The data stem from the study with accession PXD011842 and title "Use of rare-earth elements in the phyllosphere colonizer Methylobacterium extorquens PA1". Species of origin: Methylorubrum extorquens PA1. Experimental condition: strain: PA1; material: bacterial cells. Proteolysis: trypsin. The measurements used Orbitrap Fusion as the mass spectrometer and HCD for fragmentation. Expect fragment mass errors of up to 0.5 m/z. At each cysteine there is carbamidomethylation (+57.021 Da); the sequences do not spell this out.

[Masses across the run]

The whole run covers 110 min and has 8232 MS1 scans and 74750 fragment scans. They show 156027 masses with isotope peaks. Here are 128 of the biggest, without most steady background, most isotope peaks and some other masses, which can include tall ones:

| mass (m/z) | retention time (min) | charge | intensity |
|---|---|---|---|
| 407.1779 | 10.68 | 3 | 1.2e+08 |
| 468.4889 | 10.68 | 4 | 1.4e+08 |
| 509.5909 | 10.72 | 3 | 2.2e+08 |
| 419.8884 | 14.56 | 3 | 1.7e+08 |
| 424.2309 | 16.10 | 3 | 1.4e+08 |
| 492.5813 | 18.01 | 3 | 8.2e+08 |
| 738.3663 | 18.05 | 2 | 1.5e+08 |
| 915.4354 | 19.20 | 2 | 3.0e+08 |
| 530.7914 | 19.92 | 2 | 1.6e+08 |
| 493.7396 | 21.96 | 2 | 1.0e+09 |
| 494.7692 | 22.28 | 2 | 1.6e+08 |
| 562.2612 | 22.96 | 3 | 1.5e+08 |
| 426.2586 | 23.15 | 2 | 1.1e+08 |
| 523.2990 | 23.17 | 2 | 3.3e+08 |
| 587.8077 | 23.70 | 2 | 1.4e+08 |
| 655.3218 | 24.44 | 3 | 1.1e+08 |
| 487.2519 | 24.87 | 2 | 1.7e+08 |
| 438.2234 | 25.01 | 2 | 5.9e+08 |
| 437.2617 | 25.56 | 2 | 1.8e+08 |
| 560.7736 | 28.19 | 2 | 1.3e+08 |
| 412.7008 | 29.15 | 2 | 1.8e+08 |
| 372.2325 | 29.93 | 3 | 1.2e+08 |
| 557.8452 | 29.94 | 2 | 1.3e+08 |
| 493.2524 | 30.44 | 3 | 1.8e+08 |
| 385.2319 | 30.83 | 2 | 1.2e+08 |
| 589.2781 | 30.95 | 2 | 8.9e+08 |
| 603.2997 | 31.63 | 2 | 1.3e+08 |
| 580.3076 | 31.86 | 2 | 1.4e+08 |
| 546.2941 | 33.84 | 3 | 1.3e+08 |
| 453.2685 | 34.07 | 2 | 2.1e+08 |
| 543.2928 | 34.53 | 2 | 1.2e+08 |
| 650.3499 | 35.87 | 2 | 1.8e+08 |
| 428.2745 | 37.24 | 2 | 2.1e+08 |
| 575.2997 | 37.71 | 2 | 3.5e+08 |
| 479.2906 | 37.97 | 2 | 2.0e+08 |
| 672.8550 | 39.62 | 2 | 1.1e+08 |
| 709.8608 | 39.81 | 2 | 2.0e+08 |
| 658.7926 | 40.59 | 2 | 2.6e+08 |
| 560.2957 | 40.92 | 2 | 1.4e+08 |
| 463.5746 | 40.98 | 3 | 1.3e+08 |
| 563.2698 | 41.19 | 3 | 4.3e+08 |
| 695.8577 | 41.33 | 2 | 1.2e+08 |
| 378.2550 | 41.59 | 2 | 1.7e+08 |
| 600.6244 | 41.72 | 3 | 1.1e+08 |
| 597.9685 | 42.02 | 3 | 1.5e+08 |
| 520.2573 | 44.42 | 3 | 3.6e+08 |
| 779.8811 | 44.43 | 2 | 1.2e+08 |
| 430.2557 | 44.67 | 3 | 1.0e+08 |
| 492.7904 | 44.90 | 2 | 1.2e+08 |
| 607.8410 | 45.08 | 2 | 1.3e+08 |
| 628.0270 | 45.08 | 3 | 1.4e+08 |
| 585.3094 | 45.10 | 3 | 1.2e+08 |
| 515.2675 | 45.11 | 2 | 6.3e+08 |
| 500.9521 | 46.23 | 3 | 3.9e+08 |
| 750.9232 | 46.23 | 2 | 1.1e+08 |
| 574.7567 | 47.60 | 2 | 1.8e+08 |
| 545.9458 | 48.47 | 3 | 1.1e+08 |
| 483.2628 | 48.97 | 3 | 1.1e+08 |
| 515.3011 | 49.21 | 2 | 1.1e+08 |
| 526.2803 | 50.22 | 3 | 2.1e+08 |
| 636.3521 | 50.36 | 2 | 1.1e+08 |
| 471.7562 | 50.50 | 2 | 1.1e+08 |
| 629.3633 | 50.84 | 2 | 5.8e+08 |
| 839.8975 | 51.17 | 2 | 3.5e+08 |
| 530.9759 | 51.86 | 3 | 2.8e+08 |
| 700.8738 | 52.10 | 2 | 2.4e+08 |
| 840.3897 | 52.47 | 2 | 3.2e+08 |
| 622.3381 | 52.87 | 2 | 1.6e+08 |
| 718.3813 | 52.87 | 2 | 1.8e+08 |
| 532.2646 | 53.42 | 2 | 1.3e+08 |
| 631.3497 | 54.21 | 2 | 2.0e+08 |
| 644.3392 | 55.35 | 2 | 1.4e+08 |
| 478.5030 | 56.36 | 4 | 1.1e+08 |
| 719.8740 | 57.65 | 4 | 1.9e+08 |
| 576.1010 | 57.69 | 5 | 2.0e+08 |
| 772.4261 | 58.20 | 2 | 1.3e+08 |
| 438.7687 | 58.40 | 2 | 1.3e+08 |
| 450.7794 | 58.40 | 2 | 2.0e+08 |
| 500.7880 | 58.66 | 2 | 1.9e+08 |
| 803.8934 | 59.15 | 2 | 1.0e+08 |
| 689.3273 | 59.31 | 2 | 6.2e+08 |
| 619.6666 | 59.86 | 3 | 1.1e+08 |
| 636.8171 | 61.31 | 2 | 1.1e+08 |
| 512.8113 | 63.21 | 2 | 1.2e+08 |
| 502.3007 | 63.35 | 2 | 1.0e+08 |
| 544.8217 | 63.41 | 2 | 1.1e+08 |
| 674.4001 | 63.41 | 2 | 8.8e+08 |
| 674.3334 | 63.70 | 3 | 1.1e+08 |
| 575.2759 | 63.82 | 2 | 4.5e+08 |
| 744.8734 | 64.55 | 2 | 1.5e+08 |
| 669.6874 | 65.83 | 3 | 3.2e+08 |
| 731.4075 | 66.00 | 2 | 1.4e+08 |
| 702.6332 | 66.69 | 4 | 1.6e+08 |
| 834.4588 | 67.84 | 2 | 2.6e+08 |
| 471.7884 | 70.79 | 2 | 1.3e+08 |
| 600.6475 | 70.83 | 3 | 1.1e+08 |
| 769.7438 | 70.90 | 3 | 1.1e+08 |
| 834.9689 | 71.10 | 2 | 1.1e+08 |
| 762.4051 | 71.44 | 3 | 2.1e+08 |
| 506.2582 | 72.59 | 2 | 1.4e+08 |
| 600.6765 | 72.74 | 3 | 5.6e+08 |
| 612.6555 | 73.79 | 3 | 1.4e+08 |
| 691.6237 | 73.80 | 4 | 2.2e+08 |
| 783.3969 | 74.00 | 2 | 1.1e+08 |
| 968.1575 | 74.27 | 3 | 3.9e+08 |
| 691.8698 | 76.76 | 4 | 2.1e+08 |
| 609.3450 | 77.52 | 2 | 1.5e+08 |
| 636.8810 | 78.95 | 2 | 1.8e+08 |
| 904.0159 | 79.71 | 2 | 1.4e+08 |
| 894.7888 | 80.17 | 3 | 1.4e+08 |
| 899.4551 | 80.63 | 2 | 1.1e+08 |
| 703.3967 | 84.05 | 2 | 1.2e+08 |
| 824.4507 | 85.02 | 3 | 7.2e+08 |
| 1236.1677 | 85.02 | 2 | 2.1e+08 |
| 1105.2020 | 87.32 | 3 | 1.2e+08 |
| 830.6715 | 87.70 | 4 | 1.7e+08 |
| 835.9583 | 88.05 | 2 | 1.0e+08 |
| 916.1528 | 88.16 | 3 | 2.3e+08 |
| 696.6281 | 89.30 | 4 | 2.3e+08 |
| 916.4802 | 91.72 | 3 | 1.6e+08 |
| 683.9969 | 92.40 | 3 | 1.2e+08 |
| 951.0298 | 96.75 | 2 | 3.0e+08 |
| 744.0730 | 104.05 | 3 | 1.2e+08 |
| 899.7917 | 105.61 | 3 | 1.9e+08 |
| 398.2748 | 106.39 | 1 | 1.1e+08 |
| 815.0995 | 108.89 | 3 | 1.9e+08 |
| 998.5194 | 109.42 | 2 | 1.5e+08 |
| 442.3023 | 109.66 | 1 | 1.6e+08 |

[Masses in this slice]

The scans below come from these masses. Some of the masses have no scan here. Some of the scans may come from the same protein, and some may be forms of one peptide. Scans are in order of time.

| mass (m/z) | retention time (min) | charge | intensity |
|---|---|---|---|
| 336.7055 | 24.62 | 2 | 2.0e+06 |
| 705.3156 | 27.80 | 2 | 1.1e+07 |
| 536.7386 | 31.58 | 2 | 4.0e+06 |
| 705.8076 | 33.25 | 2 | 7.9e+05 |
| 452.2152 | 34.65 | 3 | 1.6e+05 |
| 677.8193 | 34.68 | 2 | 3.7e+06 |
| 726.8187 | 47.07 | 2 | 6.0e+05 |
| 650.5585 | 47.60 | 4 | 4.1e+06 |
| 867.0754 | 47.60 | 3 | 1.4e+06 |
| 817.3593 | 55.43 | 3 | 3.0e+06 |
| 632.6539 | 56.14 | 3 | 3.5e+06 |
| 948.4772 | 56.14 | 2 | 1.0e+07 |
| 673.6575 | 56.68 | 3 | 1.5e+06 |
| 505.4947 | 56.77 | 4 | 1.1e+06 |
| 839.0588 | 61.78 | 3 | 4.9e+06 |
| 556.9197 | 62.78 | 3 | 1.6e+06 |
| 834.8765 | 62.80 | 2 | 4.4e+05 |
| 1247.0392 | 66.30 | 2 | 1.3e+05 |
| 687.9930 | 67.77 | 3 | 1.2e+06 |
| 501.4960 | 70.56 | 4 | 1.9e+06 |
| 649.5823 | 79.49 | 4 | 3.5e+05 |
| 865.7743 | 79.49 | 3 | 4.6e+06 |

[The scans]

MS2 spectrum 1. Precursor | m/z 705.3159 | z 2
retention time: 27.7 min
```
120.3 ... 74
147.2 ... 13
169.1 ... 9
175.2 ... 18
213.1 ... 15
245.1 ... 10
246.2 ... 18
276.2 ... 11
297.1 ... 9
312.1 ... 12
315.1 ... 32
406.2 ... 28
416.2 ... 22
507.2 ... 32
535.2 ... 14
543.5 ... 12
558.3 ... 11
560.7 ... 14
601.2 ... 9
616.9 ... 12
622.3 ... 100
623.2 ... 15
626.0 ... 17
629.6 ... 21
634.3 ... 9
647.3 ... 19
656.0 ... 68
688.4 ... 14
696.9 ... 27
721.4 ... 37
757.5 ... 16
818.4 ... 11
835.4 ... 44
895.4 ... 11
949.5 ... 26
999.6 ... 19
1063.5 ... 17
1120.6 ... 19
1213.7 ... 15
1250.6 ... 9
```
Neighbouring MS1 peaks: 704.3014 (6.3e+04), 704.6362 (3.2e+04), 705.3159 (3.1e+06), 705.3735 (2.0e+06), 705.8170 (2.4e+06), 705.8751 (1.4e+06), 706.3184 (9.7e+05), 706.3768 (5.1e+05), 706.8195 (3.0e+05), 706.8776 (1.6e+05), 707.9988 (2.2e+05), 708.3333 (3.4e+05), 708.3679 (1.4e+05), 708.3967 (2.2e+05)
First choice: AAFGNNNVDTCAR
Chance of being right: 0.99
Lower-ranked matches: none close
Fragment assignments:
175.2 y1
246.2 y2
406.2 y3
507.2 y4
622.3 y5
721.4 y6
835.4 y7
949.5 y8
1063.5 y9
1120.6 y10
560.7 y10^2
634.3 y11^2
818.4 y7-NH3
1250.6 y11-NH3
558.3 b6-NH3
120.3 Imm-F
623.2 y5 isotope

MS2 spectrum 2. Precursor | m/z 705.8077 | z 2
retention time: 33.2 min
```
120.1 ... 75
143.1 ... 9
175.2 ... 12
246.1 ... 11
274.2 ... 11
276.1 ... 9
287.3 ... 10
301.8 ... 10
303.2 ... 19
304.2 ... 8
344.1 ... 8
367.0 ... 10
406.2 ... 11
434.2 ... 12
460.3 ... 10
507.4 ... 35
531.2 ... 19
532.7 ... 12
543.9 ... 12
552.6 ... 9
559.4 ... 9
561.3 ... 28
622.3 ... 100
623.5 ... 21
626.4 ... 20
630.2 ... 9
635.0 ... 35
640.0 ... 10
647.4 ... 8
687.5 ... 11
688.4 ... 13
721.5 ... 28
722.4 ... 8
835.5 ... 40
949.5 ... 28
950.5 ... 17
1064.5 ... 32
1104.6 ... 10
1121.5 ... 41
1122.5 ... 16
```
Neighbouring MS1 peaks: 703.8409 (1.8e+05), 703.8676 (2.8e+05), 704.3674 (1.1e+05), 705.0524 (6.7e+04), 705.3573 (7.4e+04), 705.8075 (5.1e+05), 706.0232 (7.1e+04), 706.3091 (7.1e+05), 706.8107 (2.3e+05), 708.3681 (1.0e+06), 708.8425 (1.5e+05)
Against scan 1, the neutral mass is about 0.98 Da heavier. Recurring here: that scan's y1, y2, y3, y4, y5, y6 and y7.
First choice: AAFGNN(deam)NVDTCAR
Chance of being right: 0.60
Lower-ranked matches: AAFGN(deam)NNVDTCAR (0.35)
Fragment assignments under the best match:
175.2 y1
246.1 y2
406.2 y3
507.4 y4
622.3 y5
721.5 y6
835.5 y7
1064.5 y9
532.7 y9^2
1121.5 y10
561.3 y10^2
635.0 y11^2
143.1 b2
1104.6 y10-NH3
120.1 Imm-F
623.5 y5 isotope
722.4 y6 isotope
1122.5 y10 isotope

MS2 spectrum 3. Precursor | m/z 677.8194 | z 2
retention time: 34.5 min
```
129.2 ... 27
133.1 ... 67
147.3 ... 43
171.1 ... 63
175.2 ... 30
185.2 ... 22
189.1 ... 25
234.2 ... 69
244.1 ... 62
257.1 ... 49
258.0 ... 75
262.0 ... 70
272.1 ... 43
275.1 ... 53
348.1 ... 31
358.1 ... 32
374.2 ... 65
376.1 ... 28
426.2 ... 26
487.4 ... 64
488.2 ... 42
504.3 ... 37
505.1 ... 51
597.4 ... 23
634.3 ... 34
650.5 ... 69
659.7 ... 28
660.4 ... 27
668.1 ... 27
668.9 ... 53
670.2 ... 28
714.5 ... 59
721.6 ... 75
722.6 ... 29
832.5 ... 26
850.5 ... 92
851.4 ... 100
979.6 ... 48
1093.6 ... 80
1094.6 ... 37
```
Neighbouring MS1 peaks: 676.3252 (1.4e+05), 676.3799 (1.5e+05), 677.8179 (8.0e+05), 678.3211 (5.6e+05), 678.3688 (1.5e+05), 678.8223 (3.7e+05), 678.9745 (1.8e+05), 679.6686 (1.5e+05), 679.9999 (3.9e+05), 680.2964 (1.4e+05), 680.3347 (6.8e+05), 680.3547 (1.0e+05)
First choice: CTNEEAYLVQK
Chance of being right: 0.99
Lower-ranked matches: none close
Fragment assignments:
147.3 y1
275.1 y2
374.2 y3
487.4 y4
650.5 y5
721.6 y6
850.5 y7
979.6 y8
1093.6 y9
262.0 b2
376.1 b3
505.1 b4
634.3 b5
129.2 y1-H2O
832.5 y7-H2O
244.1 b2-H2O
358.1 b3-H2O
133.1 a1
234.2 a2
348.1 a3
668.9 precursor-H2O^2
722.6 y6 isotope
1094.6 y9 isotope

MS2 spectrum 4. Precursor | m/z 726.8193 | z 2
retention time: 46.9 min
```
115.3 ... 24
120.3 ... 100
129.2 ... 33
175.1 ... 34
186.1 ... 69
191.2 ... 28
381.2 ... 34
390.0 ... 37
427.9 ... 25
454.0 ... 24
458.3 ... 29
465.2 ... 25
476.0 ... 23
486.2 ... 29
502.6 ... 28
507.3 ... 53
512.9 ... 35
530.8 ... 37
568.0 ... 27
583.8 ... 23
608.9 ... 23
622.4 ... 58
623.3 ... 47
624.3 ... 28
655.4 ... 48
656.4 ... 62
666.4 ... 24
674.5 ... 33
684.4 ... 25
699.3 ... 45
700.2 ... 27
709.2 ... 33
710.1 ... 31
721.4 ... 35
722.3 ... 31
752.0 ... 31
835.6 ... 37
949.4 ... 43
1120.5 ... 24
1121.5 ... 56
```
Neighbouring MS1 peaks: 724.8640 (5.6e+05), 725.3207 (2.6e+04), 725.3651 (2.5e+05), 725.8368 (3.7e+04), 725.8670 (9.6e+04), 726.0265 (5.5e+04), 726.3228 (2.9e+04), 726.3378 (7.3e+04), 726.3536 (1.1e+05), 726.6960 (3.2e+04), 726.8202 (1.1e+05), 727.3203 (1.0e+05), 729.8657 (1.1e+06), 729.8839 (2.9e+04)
Compared with scan 1, the neutral mass is about 43.01 Da heavier. The peaks in common include that scan's y1, y4, y5, y6, y7, y8 and y10.
First choice: (carb)-AAFGNNNVDTCAR
Chance of being right: 0.85
Lower-ranked matches: anything else (0.15)
Fragment assignments:
175.1 y1
507.3 y4
622.4 y5
721.4 y6
835.6 y7
949.4 y8
1120.5 y10
115.3 b1
186.1 b2
390.0 b4
486.2 b5-H2O
120.3 Imm-F

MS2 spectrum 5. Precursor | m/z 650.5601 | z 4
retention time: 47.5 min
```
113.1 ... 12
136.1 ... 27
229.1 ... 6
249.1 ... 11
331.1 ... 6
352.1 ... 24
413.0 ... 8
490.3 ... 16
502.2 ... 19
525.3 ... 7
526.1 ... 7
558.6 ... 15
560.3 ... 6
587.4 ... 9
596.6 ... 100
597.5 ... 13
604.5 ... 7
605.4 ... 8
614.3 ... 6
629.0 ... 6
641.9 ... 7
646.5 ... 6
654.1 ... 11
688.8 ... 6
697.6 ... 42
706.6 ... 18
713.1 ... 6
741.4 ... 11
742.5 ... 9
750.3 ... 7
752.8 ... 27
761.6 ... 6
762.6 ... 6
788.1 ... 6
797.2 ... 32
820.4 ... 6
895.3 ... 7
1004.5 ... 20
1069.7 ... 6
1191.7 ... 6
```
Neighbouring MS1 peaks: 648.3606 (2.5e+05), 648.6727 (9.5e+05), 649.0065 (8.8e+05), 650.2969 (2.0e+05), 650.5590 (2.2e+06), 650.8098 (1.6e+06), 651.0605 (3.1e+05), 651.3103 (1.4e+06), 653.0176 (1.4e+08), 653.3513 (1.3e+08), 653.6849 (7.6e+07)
First choice: GMYIQGEDIAQSDPDTHHVTSGLK
Chance of being right: 0.90
Lower-ranked matches: none close
Fragment assignments:
604.5 y6
741.4 y7
490.3 y9^2
1191.7 y11
596.6 y11^2
654.1 y12^2
697.6 y13^2
797.2 y15^2
1004.5 y19^2
750.3 y21^3
352.1 b3
587.4 y6-NH3
706.6 y20-H2O^3
136.1 Imm-Y

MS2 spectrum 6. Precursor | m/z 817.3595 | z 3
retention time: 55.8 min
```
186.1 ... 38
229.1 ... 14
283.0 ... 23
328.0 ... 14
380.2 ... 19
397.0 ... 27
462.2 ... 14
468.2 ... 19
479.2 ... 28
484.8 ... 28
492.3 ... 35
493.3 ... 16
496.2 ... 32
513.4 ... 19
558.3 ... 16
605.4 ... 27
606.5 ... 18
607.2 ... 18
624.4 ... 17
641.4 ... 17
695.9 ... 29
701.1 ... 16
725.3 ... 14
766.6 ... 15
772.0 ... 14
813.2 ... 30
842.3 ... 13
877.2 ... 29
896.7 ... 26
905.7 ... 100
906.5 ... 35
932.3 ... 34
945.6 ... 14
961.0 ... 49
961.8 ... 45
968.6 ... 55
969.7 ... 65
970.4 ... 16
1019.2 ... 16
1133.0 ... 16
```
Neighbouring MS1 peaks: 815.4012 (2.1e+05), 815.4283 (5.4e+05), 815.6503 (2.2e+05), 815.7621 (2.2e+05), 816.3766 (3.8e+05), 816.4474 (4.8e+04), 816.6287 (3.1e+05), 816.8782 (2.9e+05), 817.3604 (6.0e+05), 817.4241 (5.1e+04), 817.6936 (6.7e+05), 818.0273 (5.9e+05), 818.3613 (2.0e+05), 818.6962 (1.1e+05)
First choice: GQNNVQGSCDMGSFPHELPGYR
Chance of being right: 0.99
Lower-ranked matches: none close
Fragment assignments:
492.3 y4
605.4 y5
968.6 y8
484.8 y8^2
558.3 y9^2
695.9 y12^2
877.2 y15^2
905.7 y16^2
969.7 y17^2
1019.2 y18^2
1133.0 y20^2
186.1 b2
513.4 b5
641.4 b6
283.0 b3-NH3
496.2 b5-NH3

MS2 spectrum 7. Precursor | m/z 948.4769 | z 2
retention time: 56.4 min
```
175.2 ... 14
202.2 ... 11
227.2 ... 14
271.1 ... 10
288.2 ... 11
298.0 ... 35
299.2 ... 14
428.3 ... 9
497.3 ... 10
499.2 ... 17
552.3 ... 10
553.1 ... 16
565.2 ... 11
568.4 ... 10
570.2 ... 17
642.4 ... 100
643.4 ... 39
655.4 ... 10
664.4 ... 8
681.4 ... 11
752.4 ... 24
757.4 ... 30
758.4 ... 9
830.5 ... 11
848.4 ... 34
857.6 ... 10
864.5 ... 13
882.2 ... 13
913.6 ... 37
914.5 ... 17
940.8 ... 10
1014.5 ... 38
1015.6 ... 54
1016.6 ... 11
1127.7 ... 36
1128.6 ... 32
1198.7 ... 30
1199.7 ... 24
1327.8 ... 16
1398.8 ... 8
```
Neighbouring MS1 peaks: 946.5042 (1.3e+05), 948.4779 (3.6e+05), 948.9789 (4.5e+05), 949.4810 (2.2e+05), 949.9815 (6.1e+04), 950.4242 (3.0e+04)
First choice: NSPEAAQAITGVDPQEIR
Chance of being right: 0.99
Lower-ranked matches: none close
Fragment assignments:
175.2 y1
288.2 y2
642.4 y5
757.4 y6
913.6 y8
1014.5 y9
1127.7 y10
1198.7 y11
848.4 y16^2
202.2 b2
299.2 b3
428.3 b4
499.2 b5
570.2 b6
552.3 b6-H2O
553.1 b6-NH3
681.4 b7-NH3
752.4 b8-NH3
864.5 b9-H2O
271.1 a3
643.4 y5 isotope
758.4 y6 isotope
914.5 y8 isotope
1128.6 y10 isotope
1199.7 y11 isotope

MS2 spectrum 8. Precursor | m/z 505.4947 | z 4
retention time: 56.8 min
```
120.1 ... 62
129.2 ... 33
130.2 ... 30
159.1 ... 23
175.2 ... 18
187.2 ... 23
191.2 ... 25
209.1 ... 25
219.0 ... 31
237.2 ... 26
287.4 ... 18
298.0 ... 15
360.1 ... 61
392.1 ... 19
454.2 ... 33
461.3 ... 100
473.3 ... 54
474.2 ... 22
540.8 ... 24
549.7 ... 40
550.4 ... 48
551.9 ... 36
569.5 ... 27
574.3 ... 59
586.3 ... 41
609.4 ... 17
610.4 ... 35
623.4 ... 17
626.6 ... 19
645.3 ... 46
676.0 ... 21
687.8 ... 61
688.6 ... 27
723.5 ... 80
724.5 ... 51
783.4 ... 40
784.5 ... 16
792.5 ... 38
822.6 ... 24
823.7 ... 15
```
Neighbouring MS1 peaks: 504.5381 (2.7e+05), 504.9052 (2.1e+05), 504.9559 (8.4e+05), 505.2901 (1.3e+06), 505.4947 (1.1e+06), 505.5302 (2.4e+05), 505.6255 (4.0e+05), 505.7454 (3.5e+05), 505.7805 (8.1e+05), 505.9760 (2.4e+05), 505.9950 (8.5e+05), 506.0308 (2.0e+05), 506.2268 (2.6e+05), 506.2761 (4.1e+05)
First choice: HVSDDATRESFEAIWGAK
Chance of being right: 0.90
Lower-ranked matches: none close
Fragment assignments:
461.3 y4
574.3 y5
645.3 y6
569.5 y10^2
237.2 b2
549.7 b10^2
623.4 b11^2
687.8 b12^2
723.5 b13^2
540.8 b10-H2O^2
209.1 a2
120.1 Imm-F
159.1 Imm-W

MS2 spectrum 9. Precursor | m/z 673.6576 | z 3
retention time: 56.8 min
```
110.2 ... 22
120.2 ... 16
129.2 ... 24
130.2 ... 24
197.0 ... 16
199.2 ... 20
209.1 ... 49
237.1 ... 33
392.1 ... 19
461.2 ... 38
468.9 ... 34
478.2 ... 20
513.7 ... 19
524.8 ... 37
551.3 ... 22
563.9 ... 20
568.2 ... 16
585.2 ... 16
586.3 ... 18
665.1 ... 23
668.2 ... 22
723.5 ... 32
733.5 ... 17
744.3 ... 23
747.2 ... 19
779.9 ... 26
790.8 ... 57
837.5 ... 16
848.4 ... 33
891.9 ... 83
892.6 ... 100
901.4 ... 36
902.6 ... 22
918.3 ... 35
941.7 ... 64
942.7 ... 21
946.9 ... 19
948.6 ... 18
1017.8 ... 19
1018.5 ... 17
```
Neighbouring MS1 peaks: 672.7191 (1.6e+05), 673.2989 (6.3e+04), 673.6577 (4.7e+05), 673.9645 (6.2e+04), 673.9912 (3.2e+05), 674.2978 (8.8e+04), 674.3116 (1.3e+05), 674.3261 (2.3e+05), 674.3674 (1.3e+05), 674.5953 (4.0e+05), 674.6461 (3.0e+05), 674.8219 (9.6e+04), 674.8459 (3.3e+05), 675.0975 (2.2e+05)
The same neutral mass as scan 8, at another charge and at about the same time. Recurring here: scan 8's b2, b13^2 and y4.
First choice: HVSDDATRESFEAIWGAK
Chance of being right: 0.90
Lower-ranked matches: none close
Fragment assignments:
461.2 y4
733.5 y13^2
790.8 y14^2
848.4 y15^2
891.9 y16^2
941.7 y17^2
237.1 b2
723.5 b13^2
779.9 b14^2
901.4 b16^2
130.2 y1-NH3
209.1 a2
120.2 Imm-F

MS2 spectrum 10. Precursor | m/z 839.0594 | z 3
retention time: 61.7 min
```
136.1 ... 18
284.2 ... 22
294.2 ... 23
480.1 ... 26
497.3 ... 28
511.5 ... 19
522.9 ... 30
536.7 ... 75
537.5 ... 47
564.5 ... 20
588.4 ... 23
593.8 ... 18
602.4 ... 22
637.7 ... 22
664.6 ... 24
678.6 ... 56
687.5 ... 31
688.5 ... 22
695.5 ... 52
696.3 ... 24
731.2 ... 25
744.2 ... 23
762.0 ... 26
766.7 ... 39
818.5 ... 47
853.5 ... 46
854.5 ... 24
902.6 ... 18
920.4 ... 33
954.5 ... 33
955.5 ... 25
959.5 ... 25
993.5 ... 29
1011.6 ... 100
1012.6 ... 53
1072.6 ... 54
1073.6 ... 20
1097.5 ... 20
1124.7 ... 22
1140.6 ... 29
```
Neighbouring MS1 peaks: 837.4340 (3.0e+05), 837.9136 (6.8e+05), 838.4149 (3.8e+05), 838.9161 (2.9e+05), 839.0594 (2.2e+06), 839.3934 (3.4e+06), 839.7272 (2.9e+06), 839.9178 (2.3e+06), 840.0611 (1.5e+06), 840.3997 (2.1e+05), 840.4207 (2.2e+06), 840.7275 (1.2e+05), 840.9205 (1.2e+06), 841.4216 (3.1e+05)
First choice: VCHSPTGYGLMSTLGTSAGTQDFK
Chance of being right: 0.99
Lower-ranked matches: none close
Fragment assignments:
294.2 y2
695.5 y6
766.7 y7
853.5 y8
954.5 y9
1011.6 y10
1124.7 y11
902.6 b8
959.5 b9
1072.6 b10
536.7 b10^2
602.4 b11^2
993.5 y10-H2O
687.5 b13-H2O^2
744.2 b14-H2O^2
136.1 Imm-Y
854.5 y8 isotope
955.5 y9 isotope
1012.6 y10 isotope
1073.6 b10 isotope

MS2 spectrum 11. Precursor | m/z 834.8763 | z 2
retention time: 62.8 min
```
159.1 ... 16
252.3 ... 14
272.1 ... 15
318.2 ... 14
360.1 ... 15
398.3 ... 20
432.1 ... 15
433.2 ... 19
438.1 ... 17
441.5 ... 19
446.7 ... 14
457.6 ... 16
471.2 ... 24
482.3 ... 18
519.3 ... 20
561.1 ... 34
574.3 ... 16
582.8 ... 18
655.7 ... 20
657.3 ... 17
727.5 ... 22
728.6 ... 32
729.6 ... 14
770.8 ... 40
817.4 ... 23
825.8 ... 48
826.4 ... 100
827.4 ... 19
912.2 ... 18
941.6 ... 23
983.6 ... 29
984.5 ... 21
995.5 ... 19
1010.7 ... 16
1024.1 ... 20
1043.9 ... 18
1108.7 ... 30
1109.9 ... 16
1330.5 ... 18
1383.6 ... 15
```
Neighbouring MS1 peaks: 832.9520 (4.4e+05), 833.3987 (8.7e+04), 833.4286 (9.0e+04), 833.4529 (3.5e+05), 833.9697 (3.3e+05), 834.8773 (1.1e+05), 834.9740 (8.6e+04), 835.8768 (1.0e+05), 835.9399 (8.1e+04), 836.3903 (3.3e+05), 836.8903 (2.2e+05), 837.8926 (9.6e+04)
First choice: ERCDLAEFESWAR
Chance of being right: 0.99
Lower-ranked matches: none close
Fragment assignments:
432.1 y3
519.3 y4
398.3 y6^2
995.5 y8
1108.7 y9
1383.6 y11
770.8 y12^2
561.1 b4
657.3 b5-NH3
825.8 precursor-H2O^2
159.1 Imm-W
1109.9 y9 isotope

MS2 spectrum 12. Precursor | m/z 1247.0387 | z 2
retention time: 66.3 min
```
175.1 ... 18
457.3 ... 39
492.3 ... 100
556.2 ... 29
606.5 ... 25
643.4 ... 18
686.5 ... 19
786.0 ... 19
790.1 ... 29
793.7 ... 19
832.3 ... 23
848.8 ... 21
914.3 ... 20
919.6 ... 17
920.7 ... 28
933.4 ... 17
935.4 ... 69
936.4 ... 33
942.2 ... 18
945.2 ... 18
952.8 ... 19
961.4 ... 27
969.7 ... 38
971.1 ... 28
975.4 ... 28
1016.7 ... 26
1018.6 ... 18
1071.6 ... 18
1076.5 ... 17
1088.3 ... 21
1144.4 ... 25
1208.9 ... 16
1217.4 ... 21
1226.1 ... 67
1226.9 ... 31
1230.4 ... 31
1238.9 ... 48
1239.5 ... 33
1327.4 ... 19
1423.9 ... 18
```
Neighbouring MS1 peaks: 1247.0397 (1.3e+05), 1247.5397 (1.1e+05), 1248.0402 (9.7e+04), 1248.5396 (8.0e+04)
First choice: (carb)-GQNNVQGSCDMGSFPHELPGYR
Chance of being right: 0.35
Lower-ranked matches: anything else (0.65)
Fragment assignments:
175.1 y1
492.3 y4
969.7 y17^2
457.3 b4
556.2 b5
945.2 b17^2
1217.4 b11-NH3
1238.9 precursor-NH3^2

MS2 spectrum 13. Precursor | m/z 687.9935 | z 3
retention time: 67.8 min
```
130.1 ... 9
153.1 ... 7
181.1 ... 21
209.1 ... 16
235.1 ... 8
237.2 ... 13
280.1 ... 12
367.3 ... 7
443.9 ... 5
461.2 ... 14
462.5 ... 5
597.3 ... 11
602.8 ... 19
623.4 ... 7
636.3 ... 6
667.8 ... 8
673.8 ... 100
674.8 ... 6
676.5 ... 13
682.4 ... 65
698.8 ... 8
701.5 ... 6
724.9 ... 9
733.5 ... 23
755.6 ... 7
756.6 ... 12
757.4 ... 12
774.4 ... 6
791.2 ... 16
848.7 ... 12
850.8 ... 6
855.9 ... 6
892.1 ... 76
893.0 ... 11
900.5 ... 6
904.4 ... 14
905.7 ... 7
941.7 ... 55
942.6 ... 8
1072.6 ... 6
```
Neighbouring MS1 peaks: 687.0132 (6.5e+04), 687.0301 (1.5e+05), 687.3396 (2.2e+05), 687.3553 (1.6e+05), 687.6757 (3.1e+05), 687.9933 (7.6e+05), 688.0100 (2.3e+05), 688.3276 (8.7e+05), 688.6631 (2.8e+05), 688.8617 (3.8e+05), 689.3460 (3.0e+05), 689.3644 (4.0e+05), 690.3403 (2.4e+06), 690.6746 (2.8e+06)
First choice: (carb)-HVSDDATRESFEAIWGAK
Chance of being right: 0.40
Lower-ranked matches: anything else (0.60)
Fragment assignments:
461.2 y4
774.4 y7
733.5 y13^2
791.2 y14^2
848.7 y15^2
892.1 y16^2
941.7 y17^2
181.1 b1
280.1 b2
367.3 b3
597.3 b5
130.1 y1-NH3
904.4 y8-NH3
153.1 a1
724.9 y13-NH3^2 or y13-H2O^2

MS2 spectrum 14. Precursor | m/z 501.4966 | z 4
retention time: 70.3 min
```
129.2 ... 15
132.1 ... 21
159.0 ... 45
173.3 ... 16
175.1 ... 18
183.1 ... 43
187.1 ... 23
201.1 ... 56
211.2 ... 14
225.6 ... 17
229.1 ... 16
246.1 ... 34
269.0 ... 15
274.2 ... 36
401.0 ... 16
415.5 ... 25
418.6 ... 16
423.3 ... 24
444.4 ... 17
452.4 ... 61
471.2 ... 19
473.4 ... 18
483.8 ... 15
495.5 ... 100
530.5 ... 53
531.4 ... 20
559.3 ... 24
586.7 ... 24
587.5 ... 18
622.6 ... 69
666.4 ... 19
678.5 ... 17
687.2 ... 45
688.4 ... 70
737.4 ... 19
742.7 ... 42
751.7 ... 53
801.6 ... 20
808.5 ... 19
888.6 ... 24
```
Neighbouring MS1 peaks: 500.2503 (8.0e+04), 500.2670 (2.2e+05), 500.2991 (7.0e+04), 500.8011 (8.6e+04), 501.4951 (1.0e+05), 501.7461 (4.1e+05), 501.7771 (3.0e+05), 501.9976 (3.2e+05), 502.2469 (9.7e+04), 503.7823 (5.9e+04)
First choice: EVSWEEAINHAASEFKR
Chance of being right: 0.99
Lower-ranked matches: none close
Fragment assignments:
175.1 y1
666.4 y5
737.4 y6
808.5 y7
473.4 y8^2
530.5 y9^2
622.6 y11^2
415.5 y11^3
687.2 y12^2
751.7 y13^2
229.1 b2
211.2 b2-H2O
201.1 a2
159.0 Imm-W

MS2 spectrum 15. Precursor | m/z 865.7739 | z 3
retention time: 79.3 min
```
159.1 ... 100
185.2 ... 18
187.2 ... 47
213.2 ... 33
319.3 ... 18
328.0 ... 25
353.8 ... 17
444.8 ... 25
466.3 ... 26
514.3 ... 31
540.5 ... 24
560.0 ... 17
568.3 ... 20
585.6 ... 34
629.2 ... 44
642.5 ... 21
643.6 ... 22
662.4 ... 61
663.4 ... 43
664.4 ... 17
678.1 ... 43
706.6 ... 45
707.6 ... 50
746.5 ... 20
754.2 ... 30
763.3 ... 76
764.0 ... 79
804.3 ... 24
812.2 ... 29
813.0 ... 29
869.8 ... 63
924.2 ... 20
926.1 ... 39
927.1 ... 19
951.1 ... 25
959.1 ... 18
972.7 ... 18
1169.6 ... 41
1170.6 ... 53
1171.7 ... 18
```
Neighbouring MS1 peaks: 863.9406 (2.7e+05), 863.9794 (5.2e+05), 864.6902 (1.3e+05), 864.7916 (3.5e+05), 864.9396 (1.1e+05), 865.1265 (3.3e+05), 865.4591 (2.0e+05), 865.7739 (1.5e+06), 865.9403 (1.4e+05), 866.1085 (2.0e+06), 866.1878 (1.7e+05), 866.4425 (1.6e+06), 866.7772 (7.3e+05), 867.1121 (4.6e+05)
First choice: SVEESDVILVIGANPTDGHPVFGSR
Chance of being right: 0.99
Lower-ranked matches: none close
Fragment assignments:
319.3 y3
466.3 y4
662.4 y6
1169.6 y11
642.5 y12^2
678.1 y13^2
706.6 y14^2
763.3 y15^2
187.2 b2
746.5 b7
514.3 b5-H2O
629.2 b6-H2O
159.1 a2

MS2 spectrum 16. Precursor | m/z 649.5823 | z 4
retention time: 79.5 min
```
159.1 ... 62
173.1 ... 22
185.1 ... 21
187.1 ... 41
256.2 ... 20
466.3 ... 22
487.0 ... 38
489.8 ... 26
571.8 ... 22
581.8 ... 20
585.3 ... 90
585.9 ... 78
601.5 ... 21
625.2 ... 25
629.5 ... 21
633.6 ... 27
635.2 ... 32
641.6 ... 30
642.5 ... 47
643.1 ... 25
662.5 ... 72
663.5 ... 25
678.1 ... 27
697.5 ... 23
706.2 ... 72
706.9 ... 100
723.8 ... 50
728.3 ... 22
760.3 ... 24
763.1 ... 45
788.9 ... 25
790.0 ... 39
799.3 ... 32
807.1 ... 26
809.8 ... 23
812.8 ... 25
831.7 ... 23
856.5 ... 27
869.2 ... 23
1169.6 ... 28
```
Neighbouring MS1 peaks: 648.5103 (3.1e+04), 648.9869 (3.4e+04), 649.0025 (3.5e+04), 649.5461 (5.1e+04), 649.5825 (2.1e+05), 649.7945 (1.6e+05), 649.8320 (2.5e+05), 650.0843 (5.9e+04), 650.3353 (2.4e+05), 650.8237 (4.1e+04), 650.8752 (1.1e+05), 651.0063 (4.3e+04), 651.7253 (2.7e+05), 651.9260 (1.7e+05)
The same neutral mass as scan 15, at another charge and at about the same time. Recurring here: scan 15's b2, y4, y6, y11, y12^2, y13^2, y14^2 and y15^2.
First choice: SVEESDVILVIGANPTDGHPVFGSR
Chance of being right: 0.99
Lower-ranked matches: none close
Fragment assignments:
466.3 y4
662.5 y6
799.3 y7
856.5 y8
1169.6 y11
585.3 y11^2
642.5 y12^2
678.1 y13^2
706.2 y14^2
763.1 y15^2
869.2 y17^2
187.1 b2
697.5 y14-H2O^2
728.3 b7-H2O
159.1 a2
812.8 y16^2 or b16^2
663.5 y6 isotope

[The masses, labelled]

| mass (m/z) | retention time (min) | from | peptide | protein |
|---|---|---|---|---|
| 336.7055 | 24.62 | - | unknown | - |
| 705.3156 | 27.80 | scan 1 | AAFGNNNVDTCAR | Formate dehydrogenase subunit alpha (A0A1S1P3A3) |
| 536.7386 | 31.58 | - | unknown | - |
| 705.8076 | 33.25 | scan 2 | AAFGNN(deam)NVDTCAR (site uncertain) | Formate dehydrogenase subunit alpha (A0A1S1P3A3) |
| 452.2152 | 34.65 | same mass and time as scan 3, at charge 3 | CTNEEAYLVQK | Formate dehydrogenase subunit alpha (A0A1S1P3A3) |
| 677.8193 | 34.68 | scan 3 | CTNEEAYLVQK | Formate dehydrogenase subunit alpha (A0A1S1P3A3) |
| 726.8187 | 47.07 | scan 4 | (carb)-AAFGNNNVDTCAR | Formate dehydrogenase subunit alpha (A0A1S1P3A3) |
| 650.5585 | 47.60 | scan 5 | GMYIQGEDIAQSDPDTHHVTSGLK | Formate dehydrogenase subunit alpha (A0A1S1P3A3) |
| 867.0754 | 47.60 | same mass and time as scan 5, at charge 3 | GMYIQGEDIAQSDPDTHHVTSGLK | Formate dehydrogenase subunit alpha (A0A1S1P3A3) |
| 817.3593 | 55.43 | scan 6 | GQNNVQGSCDMGSFPHELPGYR | Formate dehydrogenase subunit alpha (A0A1S1P3A3) |
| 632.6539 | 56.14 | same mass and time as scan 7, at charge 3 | NSPEAAQAITGVDPQEIR | Formate dehydrogenase subunit alpha (A0A1S1P3A3) |
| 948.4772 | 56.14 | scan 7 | NSPEAAQAITGVDPQEIR | Formate dehydrogenase subunit alpha (A0A1S1P3A3) |
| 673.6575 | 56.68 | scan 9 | HVSDDATRESFEAIWGAK | Formate dehydrogenase subunit alpha (A0A1S1P3A3) |
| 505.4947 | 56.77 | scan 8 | HVSDDATRESFEAIWGAK | Formate dehydrogenase subunit alpha (A0A1S1P3A3) |
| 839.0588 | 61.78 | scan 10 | VCHSPTGYGLMSTLGTSAGTQDFK | Formate dehydrogenase subunit alpha (A0A1S1P3A3) |
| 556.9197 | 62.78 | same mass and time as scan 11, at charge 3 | ERCDLAEFESWAR | Formate dehydrogenase subunit alpha (A0A1S1P3A3) |
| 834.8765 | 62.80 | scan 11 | ERCDLAEFESWAR | Formate dehydrogenase subunit alpha (A0A1S1P3A3) |
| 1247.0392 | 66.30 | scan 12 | (carb)-GQNNVQGSCDMGSFPHELPGYR (only a guess) | Formate dehydrogenase subunit alpha (A0A1S1P3A3), if the peptide is right |
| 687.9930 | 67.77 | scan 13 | (carb)-HVSDDATRESFEAIWGAK (only a guess) | Formate dehydrogenase subunit alpha (A0A1S1P3A3), if the peptide is right |
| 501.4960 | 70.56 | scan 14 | EVSWEEAINHAASEFKR | Formate dehydrogenase subunit alpha (A0A1S1P3A3) |
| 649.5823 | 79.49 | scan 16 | SVEESDVILVIGANPTDGHPVFGSR | Formate dehydrogenase subunit alpha (A0A1S1P3A3) |
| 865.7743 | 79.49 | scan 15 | SVEESDVILVIGANPTDGHPVFGSR | Formate dehydrogenase subunit alpha (A0A1S1P3A3) |

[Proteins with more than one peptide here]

- Scans 1, 2, 3, 4, 5, 6, 7, 8, 9, 10, 11, 14, 15 and 16: 10 peptides of Formate dehydrogenase subunit alpha (BK022_05315, A0A1S1P3A3, Methylorubrum extorquens). These scans cover residues 315-331, 349-359, 363-424, 488-500, 507-524, 579-618 and 641-664 of its 950 residues. Scans 12 and 13 may belong here too.